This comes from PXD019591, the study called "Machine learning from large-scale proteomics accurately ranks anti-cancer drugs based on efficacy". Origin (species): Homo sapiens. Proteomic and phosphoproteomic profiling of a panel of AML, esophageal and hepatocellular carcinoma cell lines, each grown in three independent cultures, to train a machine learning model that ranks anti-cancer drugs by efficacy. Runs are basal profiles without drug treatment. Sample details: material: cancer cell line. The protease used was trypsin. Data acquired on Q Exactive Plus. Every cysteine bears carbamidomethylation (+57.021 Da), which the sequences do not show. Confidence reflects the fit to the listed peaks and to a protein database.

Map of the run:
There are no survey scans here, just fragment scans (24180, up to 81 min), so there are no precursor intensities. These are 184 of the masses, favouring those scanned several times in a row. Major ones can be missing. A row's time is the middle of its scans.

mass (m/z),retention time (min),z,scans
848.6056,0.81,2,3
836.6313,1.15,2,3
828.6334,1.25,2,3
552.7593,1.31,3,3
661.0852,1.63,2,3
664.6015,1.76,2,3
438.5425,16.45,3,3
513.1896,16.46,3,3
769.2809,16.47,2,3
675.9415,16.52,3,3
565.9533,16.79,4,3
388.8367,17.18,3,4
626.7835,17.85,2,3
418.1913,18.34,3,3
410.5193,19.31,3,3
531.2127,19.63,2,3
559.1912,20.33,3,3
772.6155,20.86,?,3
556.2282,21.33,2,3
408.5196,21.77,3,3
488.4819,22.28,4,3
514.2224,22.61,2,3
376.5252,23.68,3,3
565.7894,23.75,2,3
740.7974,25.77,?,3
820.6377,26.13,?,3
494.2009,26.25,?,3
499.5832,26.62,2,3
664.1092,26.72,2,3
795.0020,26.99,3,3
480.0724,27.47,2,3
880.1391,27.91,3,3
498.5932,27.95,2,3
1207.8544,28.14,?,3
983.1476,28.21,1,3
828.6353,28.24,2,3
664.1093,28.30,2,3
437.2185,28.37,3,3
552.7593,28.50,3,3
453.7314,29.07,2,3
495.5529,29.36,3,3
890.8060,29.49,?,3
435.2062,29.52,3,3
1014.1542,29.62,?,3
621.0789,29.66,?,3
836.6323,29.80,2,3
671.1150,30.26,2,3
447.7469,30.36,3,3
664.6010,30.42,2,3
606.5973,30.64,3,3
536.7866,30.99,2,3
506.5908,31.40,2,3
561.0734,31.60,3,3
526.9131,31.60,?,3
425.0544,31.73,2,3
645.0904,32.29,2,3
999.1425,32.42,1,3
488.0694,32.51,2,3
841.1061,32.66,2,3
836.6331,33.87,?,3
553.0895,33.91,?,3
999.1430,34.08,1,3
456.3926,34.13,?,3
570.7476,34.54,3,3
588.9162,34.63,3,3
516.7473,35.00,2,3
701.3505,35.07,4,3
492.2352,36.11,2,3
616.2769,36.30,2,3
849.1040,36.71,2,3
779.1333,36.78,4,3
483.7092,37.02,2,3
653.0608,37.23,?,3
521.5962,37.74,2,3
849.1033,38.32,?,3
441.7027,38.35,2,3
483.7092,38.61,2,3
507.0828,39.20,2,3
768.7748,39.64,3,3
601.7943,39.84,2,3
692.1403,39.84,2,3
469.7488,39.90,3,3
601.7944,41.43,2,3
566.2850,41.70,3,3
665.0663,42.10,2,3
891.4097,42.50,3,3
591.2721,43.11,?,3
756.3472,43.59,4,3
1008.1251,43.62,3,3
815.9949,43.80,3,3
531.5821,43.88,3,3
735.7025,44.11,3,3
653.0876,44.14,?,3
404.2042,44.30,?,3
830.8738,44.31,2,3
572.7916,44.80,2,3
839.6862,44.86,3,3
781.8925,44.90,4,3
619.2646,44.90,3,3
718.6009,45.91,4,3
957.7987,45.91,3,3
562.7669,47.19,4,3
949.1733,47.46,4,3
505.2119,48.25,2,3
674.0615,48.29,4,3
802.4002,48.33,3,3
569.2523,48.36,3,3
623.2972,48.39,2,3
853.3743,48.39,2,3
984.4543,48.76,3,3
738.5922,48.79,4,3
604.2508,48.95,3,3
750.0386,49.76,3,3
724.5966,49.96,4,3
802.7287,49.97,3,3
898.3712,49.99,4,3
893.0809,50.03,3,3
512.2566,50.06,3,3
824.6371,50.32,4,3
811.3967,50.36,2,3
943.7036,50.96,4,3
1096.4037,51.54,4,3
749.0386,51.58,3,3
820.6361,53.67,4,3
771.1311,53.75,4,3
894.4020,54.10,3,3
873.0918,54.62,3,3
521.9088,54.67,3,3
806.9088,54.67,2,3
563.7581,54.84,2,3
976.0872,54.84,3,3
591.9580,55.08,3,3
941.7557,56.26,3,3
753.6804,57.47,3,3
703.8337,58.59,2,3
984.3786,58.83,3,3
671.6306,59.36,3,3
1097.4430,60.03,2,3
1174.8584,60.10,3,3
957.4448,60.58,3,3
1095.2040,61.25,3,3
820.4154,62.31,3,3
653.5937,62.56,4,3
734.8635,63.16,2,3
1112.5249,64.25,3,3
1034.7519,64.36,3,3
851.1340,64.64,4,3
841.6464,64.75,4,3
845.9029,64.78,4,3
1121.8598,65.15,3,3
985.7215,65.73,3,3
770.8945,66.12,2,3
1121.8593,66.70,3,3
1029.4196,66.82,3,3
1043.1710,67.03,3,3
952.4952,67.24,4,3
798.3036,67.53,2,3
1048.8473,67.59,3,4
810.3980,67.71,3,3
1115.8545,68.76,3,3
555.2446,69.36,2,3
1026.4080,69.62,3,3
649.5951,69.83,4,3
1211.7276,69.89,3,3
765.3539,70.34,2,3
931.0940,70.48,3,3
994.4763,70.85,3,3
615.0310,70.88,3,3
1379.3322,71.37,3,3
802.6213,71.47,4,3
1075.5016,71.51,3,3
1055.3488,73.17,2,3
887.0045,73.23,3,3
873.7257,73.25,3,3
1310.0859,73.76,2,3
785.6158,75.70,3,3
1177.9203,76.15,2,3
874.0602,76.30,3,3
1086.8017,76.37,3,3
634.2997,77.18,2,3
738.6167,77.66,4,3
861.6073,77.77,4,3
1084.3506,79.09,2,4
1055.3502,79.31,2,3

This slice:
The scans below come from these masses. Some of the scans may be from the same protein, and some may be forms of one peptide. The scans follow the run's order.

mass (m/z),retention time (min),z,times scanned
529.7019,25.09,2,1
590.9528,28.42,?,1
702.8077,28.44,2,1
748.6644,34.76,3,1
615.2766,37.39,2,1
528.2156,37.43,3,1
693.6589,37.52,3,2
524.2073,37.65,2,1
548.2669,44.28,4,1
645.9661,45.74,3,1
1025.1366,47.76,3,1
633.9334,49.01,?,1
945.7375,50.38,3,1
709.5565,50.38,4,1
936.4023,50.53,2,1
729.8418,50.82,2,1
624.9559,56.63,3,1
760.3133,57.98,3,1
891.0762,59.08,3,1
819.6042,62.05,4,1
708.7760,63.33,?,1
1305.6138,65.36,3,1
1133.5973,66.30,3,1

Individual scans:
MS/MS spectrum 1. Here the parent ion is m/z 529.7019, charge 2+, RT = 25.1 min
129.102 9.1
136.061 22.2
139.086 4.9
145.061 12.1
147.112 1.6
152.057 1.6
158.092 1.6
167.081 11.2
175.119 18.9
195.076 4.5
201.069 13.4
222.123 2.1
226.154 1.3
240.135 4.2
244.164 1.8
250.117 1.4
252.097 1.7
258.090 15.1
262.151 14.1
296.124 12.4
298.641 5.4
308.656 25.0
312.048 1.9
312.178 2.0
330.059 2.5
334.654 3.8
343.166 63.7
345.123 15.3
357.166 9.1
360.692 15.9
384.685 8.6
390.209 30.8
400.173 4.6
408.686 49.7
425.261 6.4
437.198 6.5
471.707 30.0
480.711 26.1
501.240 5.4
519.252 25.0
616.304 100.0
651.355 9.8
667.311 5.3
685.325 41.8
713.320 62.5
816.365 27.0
Potential peptides:
#1 SGMS(ph)PEQSR [99%]
Explained peaks: y1+ at 175.119; y2+ at 262.151; y3+ at 390.209; y4+ at 519.252; y5+ at 616.304; y5++ at 308.656; b2+ at 145.061; y1-NH3+ at 158.092; y4-H2O+ at 501.240; y6-H3PO4+ at 685.325; y6-H3PO4++ at 343.166; y7-H3PO4+ at 816.365; y7-H3PO4++ at 408.686; y8-H3PO4++ at 437.198; b3-H2O+ at 258.090; b4-H3PO4+ at 345.123; precursor-H3PO4++ at 480.711

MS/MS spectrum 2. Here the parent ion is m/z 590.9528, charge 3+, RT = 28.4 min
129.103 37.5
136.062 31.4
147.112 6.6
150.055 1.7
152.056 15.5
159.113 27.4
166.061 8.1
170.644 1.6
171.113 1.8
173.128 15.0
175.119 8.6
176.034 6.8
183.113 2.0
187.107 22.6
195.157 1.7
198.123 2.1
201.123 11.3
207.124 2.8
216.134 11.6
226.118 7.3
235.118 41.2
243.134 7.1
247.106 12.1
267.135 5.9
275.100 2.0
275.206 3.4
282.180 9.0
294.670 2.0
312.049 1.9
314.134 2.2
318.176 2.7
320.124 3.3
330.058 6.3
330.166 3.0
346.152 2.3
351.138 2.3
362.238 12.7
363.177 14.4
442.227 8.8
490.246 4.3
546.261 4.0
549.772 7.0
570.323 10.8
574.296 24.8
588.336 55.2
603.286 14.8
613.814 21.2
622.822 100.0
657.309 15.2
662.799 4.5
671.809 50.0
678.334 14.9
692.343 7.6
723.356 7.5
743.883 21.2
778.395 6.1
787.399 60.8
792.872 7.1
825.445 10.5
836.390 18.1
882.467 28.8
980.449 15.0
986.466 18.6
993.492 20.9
Potential peptides:
#1 VSLEPHQGPGT(ph)PESKK [99%]
Explained peaks: y1+ at 147.112; y2+ at 275.206; y3+ at 362.238; y5+ at 588.336; y5++ at 294.670; y9+ at 980.449; y12++ at 671.809; y14++ at 792.872; y15++ at 836.390; b2+ at 187.107; y1-H2O+ at 129.103; y5-H2O+ at 570.323; y8-H3PO4+ at 825.445; y9-H3PO4+ at 882.467; y11-H3PO4++ at 574.296; y12-H3PO4++ at 622.822; y12-H2O++ at 662.799; y14-H3PO4++ at 743.883; y15-H3PO4++ at 787.399; b3-H2O+ at 282.180; a2+ at 159.113; int(SL-CO) at 173.128; int(SL-H2O) at 183.113; int(SK-H2O) at 198.123; int(SL) at 201.123; int(PH-CO) at 207.124; int(SK) at 216.134; int(PH) at 235.118; int(LE) at 243.134; int(PES) at 314.134; int(SLE) at 330.166; int(PHQ) at 363.177; int(PESK) at 442.227

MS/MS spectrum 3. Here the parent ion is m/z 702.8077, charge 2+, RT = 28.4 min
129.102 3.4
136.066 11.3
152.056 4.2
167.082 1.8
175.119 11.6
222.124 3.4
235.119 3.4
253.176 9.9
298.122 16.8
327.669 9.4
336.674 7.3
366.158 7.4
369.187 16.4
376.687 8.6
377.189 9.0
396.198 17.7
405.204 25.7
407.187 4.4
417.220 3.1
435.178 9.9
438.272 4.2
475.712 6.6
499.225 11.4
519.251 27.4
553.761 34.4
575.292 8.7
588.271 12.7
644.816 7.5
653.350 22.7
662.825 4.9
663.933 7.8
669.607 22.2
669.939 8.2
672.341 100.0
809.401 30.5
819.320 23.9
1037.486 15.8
Potential peptides:
#1 ISS(ph)PMHPSAGGQR [98%]
Explained peaks: y1+ at 175.119; y4+ at 417.220; y6+ at 575.292; y7+ at 672.341; y7++ at 336.674; y8+ at 809.401; y8++ at 405.204; y10+ at 1037.486; y10++ at 519.251; y7-H2O++ at 327.669; y8-H2O++ at 396.198; y11-H3PO4++ at 553.761; int(HP) at 235.119; int(PMH) at 366.158

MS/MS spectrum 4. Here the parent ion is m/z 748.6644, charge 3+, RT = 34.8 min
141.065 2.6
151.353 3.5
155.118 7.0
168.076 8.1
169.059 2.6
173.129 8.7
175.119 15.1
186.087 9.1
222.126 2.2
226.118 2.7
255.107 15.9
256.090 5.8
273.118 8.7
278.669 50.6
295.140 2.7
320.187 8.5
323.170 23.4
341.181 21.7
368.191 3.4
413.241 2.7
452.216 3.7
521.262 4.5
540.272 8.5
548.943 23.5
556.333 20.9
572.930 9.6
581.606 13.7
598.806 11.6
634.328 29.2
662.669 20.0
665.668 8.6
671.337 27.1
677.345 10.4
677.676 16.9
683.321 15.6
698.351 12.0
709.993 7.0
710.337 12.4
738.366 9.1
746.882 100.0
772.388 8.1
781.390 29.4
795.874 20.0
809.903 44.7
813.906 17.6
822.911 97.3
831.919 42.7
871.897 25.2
Potential peptides:
#1 QGSITS(ph)PQANEQSVT(ph)PQRR [85%]
#2 QGSIT(ph)SPQANEQSVT(ph)PQRR [5%]
#3 QGSITS(ph)PQANEQS(ph)VTPQRR [5%]
Explained peaks for the first candidate: y1+ at 175.119; y4+ at 556.333; y4++ at 278.669; y11++ at 683.321; y13++ at 795.874; b2+ at 186.087; b3+ at 273.118; y5-H3PO4++ at 320.187; y7-H3PO4++ at 413.241; y10-H3PO4++ at 598.806; y11-H3PO4++ at 634.328; y12-H3PO4++ at 698.351; y13-H3PO4++ at 746.882; b2-H2O+ at 168.076; b2-NH3+ at 169.059; b3-H2O+ at 255.107; b3-NH3+ at 256.090; b4-H2O+ at 368.191; b8-H3PO4+ at 781.390; int(PQ) at 226.118

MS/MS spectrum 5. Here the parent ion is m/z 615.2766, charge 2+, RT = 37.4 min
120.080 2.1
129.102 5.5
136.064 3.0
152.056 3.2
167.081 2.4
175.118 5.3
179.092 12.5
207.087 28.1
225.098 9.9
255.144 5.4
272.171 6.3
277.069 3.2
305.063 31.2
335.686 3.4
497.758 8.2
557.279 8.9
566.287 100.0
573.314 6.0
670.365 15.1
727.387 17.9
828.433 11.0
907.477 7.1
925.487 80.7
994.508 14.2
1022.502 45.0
Potential peptides:
#1 HS(ph)PTGPPGFPR [99%]
Explained peaks: y1+ at 175.118; y2+ at 272.171; y5+ at 573.314; y6+ at 670.365; y6++ at 335.686; y7+ at 727.387; y8+ at 828.433; y9+ at 925.487; b2+ at 305.063; y2-NH3+ at 255.144; y9-H2O+ at 907.477; y10-H3PO4+ at 994.508; y10-H3PO4++ at 497.758; b2-H3PO4+ at 207.087; a2+ at 277.069; precursor-H3PO4++ at 566.287; Imm-F at 120.080

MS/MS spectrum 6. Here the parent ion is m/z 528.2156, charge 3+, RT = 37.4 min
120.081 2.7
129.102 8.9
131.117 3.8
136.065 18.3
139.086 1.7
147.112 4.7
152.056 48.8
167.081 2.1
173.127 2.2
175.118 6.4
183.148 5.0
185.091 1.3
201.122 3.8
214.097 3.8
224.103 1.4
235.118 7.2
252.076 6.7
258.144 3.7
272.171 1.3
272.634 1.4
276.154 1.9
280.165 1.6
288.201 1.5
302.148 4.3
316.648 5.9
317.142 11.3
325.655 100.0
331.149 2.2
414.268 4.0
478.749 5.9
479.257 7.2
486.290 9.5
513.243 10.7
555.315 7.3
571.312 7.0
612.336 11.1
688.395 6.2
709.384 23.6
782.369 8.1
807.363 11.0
Potential peptides:
#1 HPNYS(ph)PPGS(ph)PIEK [98%]
Explained peaks: y1+ at 147.112; y2+ at 276.154; y4+ at 486.290; y7+ at 807.363; b2+ at 235.118; y1-H2O+ at 129.102; y2-H2O+ at 258.144; y5-H3PO4+ at 555.315; y6-H3PO4+ at 612.336; y7-H3PO4+ at 709.384; b3-H2O+ at 331.149

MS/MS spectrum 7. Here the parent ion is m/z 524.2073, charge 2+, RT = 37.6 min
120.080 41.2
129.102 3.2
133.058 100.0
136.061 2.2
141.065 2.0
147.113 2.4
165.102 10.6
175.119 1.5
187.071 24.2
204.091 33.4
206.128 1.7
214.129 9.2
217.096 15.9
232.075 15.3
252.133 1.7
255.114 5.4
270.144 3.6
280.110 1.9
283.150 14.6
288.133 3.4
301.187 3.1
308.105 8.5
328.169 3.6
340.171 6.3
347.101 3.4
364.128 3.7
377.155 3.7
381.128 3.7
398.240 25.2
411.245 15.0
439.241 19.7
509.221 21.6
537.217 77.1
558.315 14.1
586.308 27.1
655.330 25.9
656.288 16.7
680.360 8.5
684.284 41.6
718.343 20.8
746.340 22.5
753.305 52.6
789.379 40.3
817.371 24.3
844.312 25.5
Potential peptides:
#1 RGS(ph)GVFCAN [99%]
Explained peaks: y1+ at 133.058; y3+ at 364.128; b2+ at 214.129; b3+ at 381.128; b5+ at 537.217; b6+ at 684.284; b7+ at 844.312; y2-NH3+ at 187.071; y3-NH3+ at 347.101; b3-H3PO4+ at 283.150; b4-H3PO4+ at 340.171; b5-H3PO4+ at 439.241; b6-H3PO4+ at 586.308; b7-H3PO4+ at 746.340; b8-H3PO4+ at 817.371; a5+ at 509.221; a6+ at 656.288; int(CA) at 232.075; int(FC-CO) at 280.110; int(FC) at 308.105; Imm-F at 120.080

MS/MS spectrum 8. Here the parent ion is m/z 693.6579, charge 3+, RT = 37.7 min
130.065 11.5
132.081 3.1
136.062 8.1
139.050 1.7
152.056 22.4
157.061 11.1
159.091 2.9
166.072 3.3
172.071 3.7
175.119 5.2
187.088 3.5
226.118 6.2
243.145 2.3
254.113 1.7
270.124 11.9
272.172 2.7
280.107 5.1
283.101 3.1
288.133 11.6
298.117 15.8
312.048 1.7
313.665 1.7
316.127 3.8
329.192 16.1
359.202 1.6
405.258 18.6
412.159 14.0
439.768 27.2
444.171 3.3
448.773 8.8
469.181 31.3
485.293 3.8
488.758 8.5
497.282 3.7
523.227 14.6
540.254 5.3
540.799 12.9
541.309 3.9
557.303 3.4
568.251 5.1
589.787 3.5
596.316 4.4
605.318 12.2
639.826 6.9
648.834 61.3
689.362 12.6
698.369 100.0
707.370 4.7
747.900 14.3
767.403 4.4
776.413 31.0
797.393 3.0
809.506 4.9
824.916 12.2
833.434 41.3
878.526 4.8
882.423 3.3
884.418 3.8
Potential peptides:
#1 EWNGVVSESDS(ph)PVKRPGR [99%]
Explained peaks: y1+ at 175.119; y3+ at 329.192; y4+ at 485.293; y7+ at 809.506; y7++ at 405.258; y8++ at 488.758; y10++ at 589.787; y16++ at 882.423; b2+ at 316.127; y8-H3PO4+ at 878.526; y8-H3PO4++ at 439.768; y9-H3PO4++ at 497.282; y10-H3PO4++ at 540.799; y11-H3PO4++ at 605.318; y12-H3PO4++ at 648.834; y13-H3PO4++ at 698.369; y14-H3PO4++ at 747.900; y15-H3PO4++ at 776.413; y16-H3PO4++ at 833.434; b2-H2O+ at 298.117; b3-H2O+ at 412.159; b4-H2O+ at 469.181; b5-H2O+ at 568.251; a2+ at 288.133; int(NG) at 172.071; Imm-W at 159.091

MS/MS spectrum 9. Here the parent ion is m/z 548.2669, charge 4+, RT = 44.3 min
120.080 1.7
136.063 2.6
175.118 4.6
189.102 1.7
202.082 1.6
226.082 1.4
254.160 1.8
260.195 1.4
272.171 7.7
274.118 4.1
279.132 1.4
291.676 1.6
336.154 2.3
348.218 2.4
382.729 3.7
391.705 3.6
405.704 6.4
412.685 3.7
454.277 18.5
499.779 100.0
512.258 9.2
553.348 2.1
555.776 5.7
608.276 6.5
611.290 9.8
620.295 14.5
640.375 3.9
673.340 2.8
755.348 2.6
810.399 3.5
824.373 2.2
Potential peptides:
#1 RPGQSFHVNSEVNSVLS(ph)PR [99%]
Explained peaks: y1+ at 175.118; y2+ at 272.171; b2+ at 254.160; b6+ at 673.340; b7+ at 810.399; b7++ at 405.704; b9++ at 512.258; b10++ at 555.776; b11++ at 620.295; y4-H3PO4+ at 454.277; y5-H3PO4+ at 553.348; y6-H3PO4+ at 640.375; y14-NH3++ at 824.373; b11-H2O++ at 611.290; int(NS) at 202.082; Imm-F at 120.080

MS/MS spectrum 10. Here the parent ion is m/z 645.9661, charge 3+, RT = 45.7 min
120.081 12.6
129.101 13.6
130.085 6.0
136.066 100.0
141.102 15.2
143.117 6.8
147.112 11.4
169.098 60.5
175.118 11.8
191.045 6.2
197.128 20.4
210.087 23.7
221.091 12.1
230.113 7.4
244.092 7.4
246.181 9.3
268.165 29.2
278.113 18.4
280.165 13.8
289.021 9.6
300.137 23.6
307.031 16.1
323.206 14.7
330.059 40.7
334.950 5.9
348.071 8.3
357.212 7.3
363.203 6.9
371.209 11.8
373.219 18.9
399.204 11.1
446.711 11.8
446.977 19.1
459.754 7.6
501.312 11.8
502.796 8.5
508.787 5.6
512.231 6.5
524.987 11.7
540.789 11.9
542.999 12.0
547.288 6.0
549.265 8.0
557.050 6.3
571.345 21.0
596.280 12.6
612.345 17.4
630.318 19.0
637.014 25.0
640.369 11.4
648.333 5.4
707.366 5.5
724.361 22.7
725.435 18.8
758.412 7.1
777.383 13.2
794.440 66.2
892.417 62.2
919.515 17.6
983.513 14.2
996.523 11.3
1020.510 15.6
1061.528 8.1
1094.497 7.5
Potential peptides:
#1 KYGGISTAS(ph)VDFEQPTR [70%]
#2 KYGGIS(ph)TASVDFEQPTR [10%]
#3 KYGGIST(ph)ASVDFEQPTR [5%]
Explained peaks for the first candidate: y1+ at 175.118; y3+ at 373.219; y5+ at 630.318; y6+ at 777.383; y7+ at 892.417; y7++ at 446.711; b7+ at 707.366; b11-H3PO4+ at 1061.528; Imm-F at 120.081

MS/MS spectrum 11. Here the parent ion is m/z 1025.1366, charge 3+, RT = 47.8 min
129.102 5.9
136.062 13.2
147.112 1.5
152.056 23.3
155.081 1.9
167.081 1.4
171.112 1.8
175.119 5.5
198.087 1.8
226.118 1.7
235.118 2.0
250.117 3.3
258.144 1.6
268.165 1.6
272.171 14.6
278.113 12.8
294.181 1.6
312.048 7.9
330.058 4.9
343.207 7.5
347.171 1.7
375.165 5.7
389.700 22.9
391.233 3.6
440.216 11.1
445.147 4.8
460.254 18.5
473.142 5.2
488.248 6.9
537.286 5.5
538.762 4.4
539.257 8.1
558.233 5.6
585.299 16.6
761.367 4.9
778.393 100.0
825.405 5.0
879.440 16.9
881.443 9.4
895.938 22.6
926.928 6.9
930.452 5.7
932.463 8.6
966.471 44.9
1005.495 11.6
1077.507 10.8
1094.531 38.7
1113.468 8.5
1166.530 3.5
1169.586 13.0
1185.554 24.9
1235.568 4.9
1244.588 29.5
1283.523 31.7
Potential peptides:
#1 (pyro)-QS(ph)PPLPGREEEPGLGDSGIQSTPGSGHAPR [90%]
Explained peaks: y1+ at 175.119; y2+ at 272.171; y3+ at 343.207; y5+ at 537.286; y8+ at 778.393; y8++ at 389.700; y9+ at 879.440; y10+ at 966.471; y11+ at 1094.531; y19++ at 895.938; y25++ at 1244.588; y28+++ at 932.463; b4+ at 473.142; b11+ at 1283.523; y8-NH3+ at 761.367; y11-NH3+ at 1077.507; y11-H2O++ at 538.762; y11-NH3++ at 539.257; b3-H3PO4+ at 278.113; b4-H3PO4+ at 375.165; b5-H3PO4+ at 488.248; b6-H3PO4+ at 585.299; b11-H3PO4+ at 1185.554; a4+ at 445.147; int(PG) at 155.081; int(GL) at 171.112; int(SGI) at 258.144; int(LPG) at 268.165

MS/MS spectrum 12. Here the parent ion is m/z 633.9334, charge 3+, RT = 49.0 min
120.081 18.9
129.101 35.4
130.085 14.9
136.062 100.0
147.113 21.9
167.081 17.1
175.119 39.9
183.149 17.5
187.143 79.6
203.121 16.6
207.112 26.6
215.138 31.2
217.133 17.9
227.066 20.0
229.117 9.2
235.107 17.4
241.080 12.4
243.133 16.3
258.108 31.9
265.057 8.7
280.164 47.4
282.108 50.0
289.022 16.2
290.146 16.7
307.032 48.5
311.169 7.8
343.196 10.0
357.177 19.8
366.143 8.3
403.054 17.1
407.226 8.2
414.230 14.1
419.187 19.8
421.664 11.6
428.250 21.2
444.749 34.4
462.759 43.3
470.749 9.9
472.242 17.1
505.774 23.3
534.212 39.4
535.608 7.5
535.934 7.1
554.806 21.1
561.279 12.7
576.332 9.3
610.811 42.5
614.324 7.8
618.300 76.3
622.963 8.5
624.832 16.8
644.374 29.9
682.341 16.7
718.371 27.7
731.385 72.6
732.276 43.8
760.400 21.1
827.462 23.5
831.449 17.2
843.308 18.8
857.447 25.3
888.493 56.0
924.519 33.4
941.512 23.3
Potential peptides:
#1 TIQEVLEEQS(ph)EDEDR [99%]
Explained peaks: y1+ at 175.119; y2+ at 290.146; y3+ at 419.187; y4+ at 534.212; b2+ at 215.138; b3+ at 343.196; b4+ at 472.242; y6-H3PO4+ at 732.276; a2+ at 187.143

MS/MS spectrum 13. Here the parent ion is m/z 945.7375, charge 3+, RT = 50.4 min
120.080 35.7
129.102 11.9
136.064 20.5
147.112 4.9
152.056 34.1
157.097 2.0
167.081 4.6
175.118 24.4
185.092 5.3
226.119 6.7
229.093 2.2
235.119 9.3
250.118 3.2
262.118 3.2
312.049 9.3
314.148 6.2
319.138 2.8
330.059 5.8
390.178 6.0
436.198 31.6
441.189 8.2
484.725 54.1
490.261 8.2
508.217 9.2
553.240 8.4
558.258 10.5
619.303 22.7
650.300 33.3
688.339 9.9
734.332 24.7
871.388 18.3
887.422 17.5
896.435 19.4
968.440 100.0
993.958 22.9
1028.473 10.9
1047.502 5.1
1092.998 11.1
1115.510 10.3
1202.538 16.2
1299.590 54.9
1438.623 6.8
Potential peptides:
#1 AGFNYES(ph)PSKGGNFPSFPHDEVTDR [95%]
Explained peaks: y1+ at 175.118; y4+ at 490.261; y5+ at 619.303; y6+ at 734.332; y7+ at 871.388; y7++ at 436.198; y8+ at 968.440; y8++ at 484.725; y9+ at 1115.510; y9++ at 558.258; y10+ at 1202.538; y11+ at 1299.590; y11++ at 650.300; y18++ at 993.958; b4+ at 390.178; b5+ at 553.240; y19-H3PO4++ at 1028.473; y20-H3PO4++ at 1092.998; b14-H3PO4+ at 1438.623; int(PS-CO) at 157.097; int(PS-H2O) at 167.081; int(PS) at 185.092; int(GGN) at 229.093; int(PH) at 235.119; int(FN) at 262.118; int(GFN) at 319.138; Imm-F at 120.080

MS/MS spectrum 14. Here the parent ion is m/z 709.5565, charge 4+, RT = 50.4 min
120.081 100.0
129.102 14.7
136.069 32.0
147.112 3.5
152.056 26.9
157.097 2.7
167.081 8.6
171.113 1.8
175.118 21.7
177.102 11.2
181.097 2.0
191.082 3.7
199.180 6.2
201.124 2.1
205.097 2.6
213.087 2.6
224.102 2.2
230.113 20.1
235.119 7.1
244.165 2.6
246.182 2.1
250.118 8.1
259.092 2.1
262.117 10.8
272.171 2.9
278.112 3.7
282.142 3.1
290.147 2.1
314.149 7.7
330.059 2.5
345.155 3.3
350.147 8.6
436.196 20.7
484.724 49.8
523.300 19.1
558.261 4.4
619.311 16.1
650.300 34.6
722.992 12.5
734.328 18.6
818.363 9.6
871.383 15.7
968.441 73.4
Same neutral mass as scan 13, in a different charge state and at about the same time. Shared peaks include that scan's y5+, y6+, y7+, y7++, y8+, y8++, y9++ and y11++.
Potential peptides:
#1 AGFNYES(ph)PSKGGNFPSFPHDEVTDR [65%]
#2 AGFNYESPS(ph)KGGNFPSFPHDEVTDR [15%]
#3 AGFNY(ph)ESPSKGGNFPSFPHDEVTDR [10%]
Explained peaks for the first candidate: y1+ at 175.118; y2+ at 290.147; y5+ at 619.311; y6+ at 734.328; y7+ at 871.383; y7++ at 436.196; y8+ at 968.441; y8++ at 484.724; y9++ at 558.261; y11++ at 650.300; int(GF-CO) at 177.102; int(VT) at 201.124; int(GF) at 205.097; int(PH) at 235.119; int(NY-CO) at 250.118; int(FN) at 262.117; int(NY) at 278.112; int(PHD) at 350.147; Imm-F at 120.081

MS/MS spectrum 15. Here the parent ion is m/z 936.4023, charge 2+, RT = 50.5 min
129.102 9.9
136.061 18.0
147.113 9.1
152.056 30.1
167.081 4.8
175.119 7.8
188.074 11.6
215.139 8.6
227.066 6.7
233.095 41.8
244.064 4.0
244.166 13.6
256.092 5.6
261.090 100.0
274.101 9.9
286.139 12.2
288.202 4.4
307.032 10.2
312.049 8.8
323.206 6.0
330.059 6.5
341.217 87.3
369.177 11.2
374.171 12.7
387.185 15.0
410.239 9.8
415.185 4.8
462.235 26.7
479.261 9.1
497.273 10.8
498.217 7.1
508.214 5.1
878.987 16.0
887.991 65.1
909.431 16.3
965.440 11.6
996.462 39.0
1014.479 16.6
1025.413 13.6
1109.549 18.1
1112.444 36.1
Potential peptides:
#1 MEIGDTLSTAEESS(ph)PPK [98%]
Explained peaks: y1+ at 147.113; y2+ at 244.166; y3+ at 341.217; y4+ at 508.214; y9+ at 1025.413; y10+ at 1112.444; b2+ at 261.090; b3+ at 374.171; y1-H2O+ at 129.102; y3-H2O+ at 323.206; y4-H3PO4+ at 410.239; y5-H3PO4+ at 497.273; y10-H3PO4+ at 1014.479; a2+ at 233.095; int(TL) at 215.139; int(GDT-H2O) at 256.092; int(GDT) at 274.101; int(IGD) at 286.139; int(IGDT) at 387.185

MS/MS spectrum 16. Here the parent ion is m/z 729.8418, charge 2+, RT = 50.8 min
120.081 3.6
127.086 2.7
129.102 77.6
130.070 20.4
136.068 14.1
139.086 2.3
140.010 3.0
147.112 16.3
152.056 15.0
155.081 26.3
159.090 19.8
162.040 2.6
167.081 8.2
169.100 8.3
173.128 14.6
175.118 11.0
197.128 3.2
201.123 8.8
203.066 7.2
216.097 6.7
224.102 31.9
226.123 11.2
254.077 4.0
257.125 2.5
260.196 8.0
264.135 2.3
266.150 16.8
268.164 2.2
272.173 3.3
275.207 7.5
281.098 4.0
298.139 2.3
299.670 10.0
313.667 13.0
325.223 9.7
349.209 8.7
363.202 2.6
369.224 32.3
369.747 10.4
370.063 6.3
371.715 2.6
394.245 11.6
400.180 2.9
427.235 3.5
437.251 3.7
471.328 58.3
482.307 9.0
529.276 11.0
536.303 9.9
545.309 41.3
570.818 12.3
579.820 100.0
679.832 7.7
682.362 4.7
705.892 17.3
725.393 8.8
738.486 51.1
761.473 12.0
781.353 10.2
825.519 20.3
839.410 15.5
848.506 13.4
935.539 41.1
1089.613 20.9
Potential peptides:
#1 DSS(ph)PGSSSTSLLIK [99%]
Explained peaks: y1+ at 147.112; y2+ at 260.196; y7+ at 761.473; y8+ at 848.506; y9+ at 935.539; y11+ at 1089.613; y11++ at 545.309; b2+ at 203.066; b3+ at 370.063; y1-H2O+ at 129.102; y11-H2O++ at 536.303; y12-H3PO4++ at 579.820

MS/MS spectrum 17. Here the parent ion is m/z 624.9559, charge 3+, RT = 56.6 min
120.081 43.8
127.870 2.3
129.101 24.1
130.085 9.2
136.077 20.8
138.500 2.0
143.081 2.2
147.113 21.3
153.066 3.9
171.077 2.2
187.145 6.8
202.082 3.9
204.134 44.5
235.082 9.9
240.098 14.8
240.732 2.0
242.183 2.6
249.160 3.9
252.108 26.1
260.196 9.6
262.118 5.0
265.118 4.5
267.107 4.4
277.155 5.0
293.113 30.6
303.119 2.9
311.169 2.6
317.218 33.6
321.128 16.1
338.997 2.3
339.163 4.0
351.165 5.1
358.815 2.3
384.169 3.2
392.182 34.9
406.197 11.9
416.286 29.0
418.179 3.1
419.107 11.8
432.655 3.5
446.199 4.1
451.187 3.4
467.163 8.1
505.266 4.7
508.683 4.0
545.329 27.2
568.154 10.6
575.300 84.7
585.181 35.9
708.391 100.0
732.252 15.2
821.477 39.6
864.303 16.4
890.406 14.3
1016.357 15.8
Potential peptides:
#1 NHS(ph)PSFNSTIYEVIGK [99%]
Explained peaks: y1+ at 147.113; y2+ at 204.134; y3+ at 317.218; y4+ at 416.286; y5+ at 545.329; y6+ at 708.391; y7+ at 821.477; b2+ at 252.108; b3+ at 419.107; b7+ at 864.303; b7++ at 432.655; y1-H2O+ at 129.101; y1-NH3+ at 130.085; b2-NH3+ at 235.082; b3-H3PO4+ at 321.128; b4-H3PO4+ at 418.179; b5-H2O+ at 585.181; b6-H2O+ at 732.252; b8-H2O++ at 467.163; int(NS) at 202.082; int(IY-CO) at 249.160; int(FN) at 262.118; int(YE-CO) at 265.118; int(IY) at 277.155; int(YE) at 293.113; int(YEV) at 392.182; int(IYE) at 406.197; int(PSFN) at 446.199; int(IYEV) at 505.266; Imm-F at 120.081; Imm-Y at 136.077

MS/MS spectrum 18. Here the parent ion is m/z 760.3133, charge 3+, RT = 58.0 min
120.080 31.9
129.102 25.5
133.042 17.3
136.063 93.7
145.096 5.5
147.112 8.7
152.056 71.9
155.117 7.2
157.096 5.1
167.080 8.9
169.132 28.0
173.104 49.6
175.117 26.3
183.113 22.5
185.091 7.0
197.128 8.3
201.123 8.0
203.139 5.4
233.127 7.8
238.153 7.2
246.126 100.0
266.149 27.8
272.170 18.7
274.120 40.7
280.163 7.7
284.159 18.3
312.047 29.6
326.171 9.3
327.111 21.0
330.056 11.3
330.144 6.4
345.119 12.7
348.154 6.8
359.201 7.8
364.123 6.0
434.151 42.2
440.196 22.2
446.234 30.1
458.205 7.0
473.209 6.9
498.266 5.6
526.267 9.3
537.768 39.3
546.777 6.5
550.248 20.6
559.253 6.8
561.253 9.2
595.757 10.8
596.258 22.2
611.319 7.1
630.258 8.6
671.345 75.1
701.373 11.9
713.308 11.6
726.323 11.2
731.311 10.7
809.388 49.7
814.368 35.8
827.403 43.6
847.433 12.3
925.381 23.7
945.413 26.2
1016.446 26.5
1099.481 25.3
Potential peptides:
#1 CICPSLPYS(ph)PVSS(ph)PQSSPR [80%]
#2 CICPSLPYS(ph)PVS(ph)SPQSSPR [10%]
Explained peaks for the first candidate: y1+ at 175.117; y2+ at 272.170; y3+ at 359.201; y4+ at 446.234; y6+ at 671.345; y8+ at 925.381; y10++ at 561.253; b2+ at 274.120; b3+ at 434.151; b6+ at 731.311; y8-H3PO4+ at 827.403; y11-H3PO4++ at 595.757; b6-H2O+ at 713.308; a1+ at 133.042; a2+ at 246.126; int(PVS-H2O) at 266.149; int(PVS) at 284.159; int(CPS-H2O) at 327.111; int(CPS) at 345.119; int(S(ph)PV) at 364.123; int(ICPS) at 458.205

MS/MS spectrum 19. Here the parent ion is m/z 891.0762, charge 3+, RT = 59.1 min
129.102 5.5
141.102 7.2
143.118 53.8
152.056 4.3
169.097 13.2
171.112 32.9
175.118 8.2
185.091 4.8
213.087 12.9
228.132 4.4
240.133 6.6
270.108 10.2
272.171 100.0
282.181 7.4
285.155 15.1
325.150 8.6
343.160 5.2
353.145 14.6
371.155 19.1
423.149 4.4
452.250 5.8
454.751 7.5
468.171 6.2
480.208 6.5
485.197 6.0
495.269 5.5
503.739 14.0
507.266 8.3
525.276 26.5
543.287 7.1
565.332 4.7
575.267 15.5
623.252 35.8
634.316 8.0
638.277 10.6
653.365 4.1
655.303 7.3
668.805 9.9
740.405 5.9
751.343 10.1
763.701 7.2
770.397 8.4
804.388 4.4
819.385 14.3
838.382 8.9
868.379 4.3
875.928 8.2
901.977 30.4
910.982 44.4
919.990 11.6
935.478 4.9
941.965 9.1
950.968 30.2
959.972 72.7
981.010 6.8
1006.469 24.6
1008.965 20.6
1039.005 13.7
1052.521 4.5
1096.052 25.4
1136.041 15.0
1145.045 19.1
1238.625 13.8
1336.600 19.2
Potential peptides:
#1 GLNPDGTPALSTLGGFS(ph)PASKPSS(ph)PR [90%]
#2 GLNPDGTPALSTLGGFS(ph)PASKPS(ph)SPR [5%]
Explained peaks for the first candidate: y1+ at 175.118; y2+ at 272.171; y5+ at 623.252; y6+ at 751.343; y7+ at 838.382; y9+ at 1006.469; y9++ at 503.739; y16++ at 868.379; y19++ at 1008.965; b2+ at 171.112; b3+ at 285.155; b7+ at 655.303; y5-H3PO4+ at 525.276; y6-H3PO4+ at 653.365; y7-H3PO4+ at 740.405; y9-H3PO4++ at 454.751; y13-H3PO4+ at 1336.600; y13-H3PO4++ at 668.805; y16-H3PO4++ at 819.385; y17-H3PO4++ at 875.928; y19-H3PO4++ at 959.972; y21-H3PO4++ at 1039.005; y23-H3PO4++ at 1145.045; b5-NH3+ at 480.208; b7-NH3+ at 638.277; a2+ at 143.118; int(PA-CO) at 141.102; int(PA) at 169.097; int(PS) at 185.091; int(PD) at 213.087; int(LN) at 228.132; int(PDG) at 270.108; int(PAL) at 282.181; int(PDGT) at 371.155

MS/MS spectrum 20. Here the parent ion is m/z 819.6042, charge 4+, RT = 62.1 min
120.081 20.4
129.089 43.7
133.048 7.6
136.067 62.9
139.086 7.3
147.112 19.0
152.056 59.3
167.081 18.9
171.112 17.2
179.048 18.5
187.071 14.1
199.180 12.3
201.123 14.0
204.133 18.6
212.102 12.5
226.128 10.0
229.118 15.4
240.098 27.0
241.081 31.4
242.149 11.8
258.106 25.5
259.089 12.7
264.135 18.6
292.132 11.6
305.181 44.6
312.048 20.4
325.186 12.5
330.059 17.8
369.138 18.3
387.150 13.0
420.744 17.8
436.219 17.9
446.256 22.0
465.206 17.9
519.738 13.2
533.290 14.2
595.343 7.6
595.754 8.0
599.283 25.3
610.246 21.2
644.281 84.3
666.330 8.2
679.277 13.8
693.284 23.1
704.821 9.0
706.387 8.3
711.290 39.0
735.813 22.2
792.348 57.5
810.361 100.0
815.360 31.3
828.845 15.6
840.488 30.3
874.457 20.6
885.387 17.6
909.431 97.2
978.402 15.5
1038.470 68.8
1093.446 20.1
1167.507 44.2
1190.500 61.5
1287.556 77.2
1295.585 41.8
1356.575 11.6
Potential peptides:
#1 DIDHETVVEEQIIGENS(ph)PPDYSEYMTGK [99%]
Explained peaks: y1+ at 147.112; y2+ at 204.133; y3+ at 305.181; y4+ at 436.219; y5+ at 599.283; y7+ at 815.360; y9+ at 1093.446; y10+ at 1190.500; y10++ at 595.754; y11+ at 1287.556; y11++ at 644.281; b2+ at 229.118; b5+ at 610.246; b6+ at 711.290; b7+ at 810.361; b8+ at 909.431; b9+ at 1038.470; b9++ at 519.738; b10+ at 1167.507; y12-H3PO4+ at 1356.575; y13-H3PO4++ at 735.813; y15-H3PO4++ at 828.845; y16-H3PO4++ at 885.387; b6-H2O+ at 693.284; b7-H2O+ at 792.348; a2+ at 201.123; int(IG) at 171.112; int(GE) at 187.071; int(EQ-H2O) at 240.098; int(EE-H2O) at 241.081; int(QI) at 242.149; int(EQ) at 258.106; int(EE) at 259.089; int(EEQ-H2O) at 369.138; int(EEQ) at 387.150

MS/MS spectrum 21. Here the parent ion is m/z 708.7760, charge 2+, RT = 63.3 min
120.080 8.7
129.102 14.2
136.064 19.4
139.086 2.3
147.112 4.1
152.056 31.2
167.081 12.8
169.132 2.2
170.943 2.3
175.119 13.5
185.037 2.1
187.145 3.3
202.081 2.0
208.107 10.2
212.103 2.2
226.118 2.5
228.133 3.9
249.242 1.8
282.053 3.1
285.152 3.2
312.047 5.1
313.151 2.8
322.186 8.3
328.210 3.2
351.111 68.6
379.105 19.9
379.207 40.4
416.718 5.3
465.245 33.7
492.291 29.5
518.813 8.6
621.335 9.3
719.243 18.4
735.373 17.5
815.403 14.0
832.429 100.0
Potential peptides:
#1 CCS(ph)PPNELGFR [99%]
Explained peaks: y1+ at 175.119; y2+ at 322.186; y3+ at 379.207; y4+ at 492.291; y5+ at 621.335; y6+ at 735.373; y7+ at 832.429; y7++ at 416.718; y8++ at 465.245; y7-NH3+ at 815.403; int(PN) at 212.103; Imm-F at 120.080

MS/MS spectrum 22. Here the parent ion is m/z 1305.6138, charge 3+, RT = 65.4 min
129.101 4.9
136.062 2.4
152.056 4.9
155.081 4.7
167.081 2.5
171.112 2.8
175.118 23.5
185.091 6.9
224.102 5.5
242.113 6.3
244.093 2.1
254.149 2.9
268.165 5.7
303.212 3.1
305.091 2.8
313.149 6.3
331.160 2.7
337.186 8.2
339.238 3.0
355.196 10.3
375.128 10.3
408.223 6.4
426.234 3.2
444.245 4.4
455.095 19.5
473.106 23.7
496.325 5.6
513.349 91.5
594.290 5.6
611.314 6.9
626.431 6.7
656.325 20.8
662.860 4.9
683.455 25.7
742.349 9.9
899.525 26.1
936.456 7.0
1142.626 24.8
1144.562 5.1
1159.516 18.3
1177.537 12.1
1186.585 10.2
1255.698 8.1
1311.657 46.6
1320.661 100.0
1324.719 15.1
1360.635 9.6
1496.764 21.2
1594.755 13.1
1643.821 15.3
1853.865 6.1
Potential peptides:
#1 LGTTAGQMCSGLPGLSSVDINNFGDS(ph)INESEGIPLKR [90%]
Explained peaks: y1+ at 175.118; y2+ at 303.212; y4+ at 513.349; y5+ at 626.431; y6+ at 683.455; y8+ at 899.525; y10+ at 1142.626; y11+ at 1255.698; y14+ at 1594.755; b2+ at 171.112; b5+ at 444.245; b12+ at 1177.537; y4-NH3+ at 496.325; y12-H3PO4+ at 1324.719; y12-H3PO4++ at 662.860; y14-H3PO4+ at 1496.764; y15-H3PO4+ at 1643.821; y17-H3PO4++ at 936.456; y25-H3PO4++ at 1320.661; y25-H2O++ at 1360.635; b3-H2O+ at 254.149; b4-H2O+ at 355.196; b5-H2O+ at 426.234; b7-H2O+ at 611.314; b8-H2O+ at 742.349; b12-H2O+ at 1159.516; int(PG) at 155.081; int(NE) at 244.093; int(GLP) at 268.165; int(CSG) at 305.091; int(GTTA) at 331.160; int(PLK) at 339.238

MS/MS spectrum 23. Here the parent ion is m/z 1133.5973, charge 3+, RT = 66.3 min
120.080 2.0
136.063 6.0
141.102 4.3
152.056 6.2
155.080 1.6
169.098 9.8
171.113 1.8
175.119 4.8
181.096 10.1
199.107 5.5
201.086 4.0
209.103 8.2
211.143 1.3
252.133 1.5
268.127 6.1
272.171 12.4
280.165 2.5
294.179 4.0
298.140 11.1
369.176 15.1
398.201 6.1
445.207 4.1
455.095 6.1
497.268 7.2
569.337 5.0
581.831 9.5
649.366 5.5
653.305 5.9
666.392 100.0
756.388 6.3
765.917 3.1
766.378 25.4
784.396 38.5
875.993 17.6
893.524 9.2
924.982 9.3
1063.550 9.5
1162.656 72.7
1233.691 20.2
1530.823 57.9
Potential peptides:
#1 HAPTYTIPLS(ph)PVLSPTLPAEAPTAQVPPSLPR [55%]
#2 HAPTYTIPLSPVLS(ph)PTLPAEAPTAQVPPSLPR [35%]
Explained peaks for the first candidate: y1+ at 175.119; y2+ at 272.171; y5+ at 569.337; y6+ at 666.392; y8+ at 893.524; y11+ at 1162.656; y11++ at 581.831; y12+ at 1233.691; y15+ at 1530.823; y15++ at 765.917; b2+ at 209.103; b7+ at 784.396; y6-NH3+ at 649.366; b6-H2O+ at 653.305; b10-H3PO4+ at 1063.550; int(AP-CO) at 141.102; int(AP) at 169.098; int(PT-CO) at 171.113; int(PT-H2O) at 181.096; int(PT) at 199.107; int(AE) at 201.086; int(IP) at 211.143; int(VPP) at 294.179; int(PAE) at 298.140; int(PAEA) at 369.176; int(PTAQ) at 398.201; int(PTAQV) at 497.268

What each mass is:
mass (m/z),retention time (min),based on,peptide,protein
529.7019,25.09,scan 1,SGMS(ph)PEQSR,SRRM2
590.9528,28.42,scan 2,VSLEPHQGPGT(ph)PESKK,NUMA1
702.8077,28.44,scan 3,ISS(ph)PMHPSAGGQR,SUPT5H
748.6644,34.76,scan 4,QGSITS(ph)PQANEQSVT(ph)PQRR (site uncertain),SRRM2
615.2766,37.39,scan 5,HS(ph)PTGPPGFPR,RBM10
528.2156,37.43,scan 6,HPNYS(ph)PPGS(ph)PIEK,TRPS1
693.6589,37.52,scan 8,EWNGVVSESDS(ph)PVKRPGR,LIG1
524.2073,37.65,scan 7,RGS(ph)GVFCAN,TRPS1
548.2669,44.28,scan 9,RPGQSFHVNSEVNSVLS(ph)PR,PUM1
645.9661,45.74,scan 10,KYGGISTAS(ph)VDFEQPTR (site uncertain),RBM10
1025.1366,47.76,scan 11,(pyro)-QS(ph)PPLPGREEEPGLGDSGIQSTPGSGHAPR,ZDHHC5
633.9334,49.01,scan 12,TIQEVLEEQS(ph)EDEDR,LIG1
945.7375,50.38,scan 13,AGFNYES(ph)PSKGGNFPSFPHDEVTDR,TRPS1
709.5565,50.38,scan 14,AGFNYES(ph)PSKGGNFPSFPHDEVTDR (site uncertain),TRPS1
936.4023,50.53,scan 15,MEIGDTLSTAEESS(ph)PPK,SETD2
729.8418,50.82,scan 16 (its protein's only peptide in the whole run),DSS(ph)PGSSSTSLLIK,MPHOSPH9 (rests on one peptide)
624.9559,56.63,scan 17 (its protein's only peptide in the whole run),NHS(ph)PSFNSTIYEVIGK,CD244 (rests on one peptide)
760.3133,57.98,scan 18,CICPSLPYS(ph)PVSS(ph)PQSSPR (site uncertain),CAMKK2
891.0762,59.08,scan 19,GLNPDGTPALSTLGGFS(ph)PASKPSS(ph)PR (site uncertain),CCNL1
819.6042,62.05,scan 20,DIDHETVVEEQIIGENS(ph)PPDYSEYMTGK,YY1
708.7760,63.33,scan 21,CCS(ph)PPNELGFR,SETD2
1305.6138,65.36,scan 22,LGTTAGQMCSGLPGLSSVDINNFGDS(ph)INESEGIPLKR,MKI67
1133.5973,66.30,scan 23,HAPTYTIPLS(ph)PVLSPTLPAEAPTAQVPPSLPR (site uncertain),DCP1A

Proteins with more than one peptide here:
- Scans 1 and 4: 2 peptides of Serine/arginine repetitive matrix protein 2 (SRRM2, Q9UQ35). These scans cover residues 852-870 and 1129-1137 of its 2752 residues.
- Scans 5 and 10: 2 peptides of RNA-binding protein 10 (RBM10, P98175). These scans cover residues 88-98 and 837-853 of its 930 residues.
- Scans 6, 7, 13 and 14: 3 peptides of Zinc finger transcription factor Trps1 (TRPS1, Q9UHF7). These scans cover residues 84-108, 890-898 and 1077-1089 of its 1281 residues.
- Scans 8 and 12: 2 peptides of DNA ligase 1 (LIG1, P18858). These scans cover residues 41-58 and 132-146 of its 919 residues.
- Scans 15 and 21: 2 peptides of Histone-lysine N-methyltransferase SETD2 (SETD2, Q9BYW2). These scans cover residues 118-134 and 530-540 of its 2564 residues.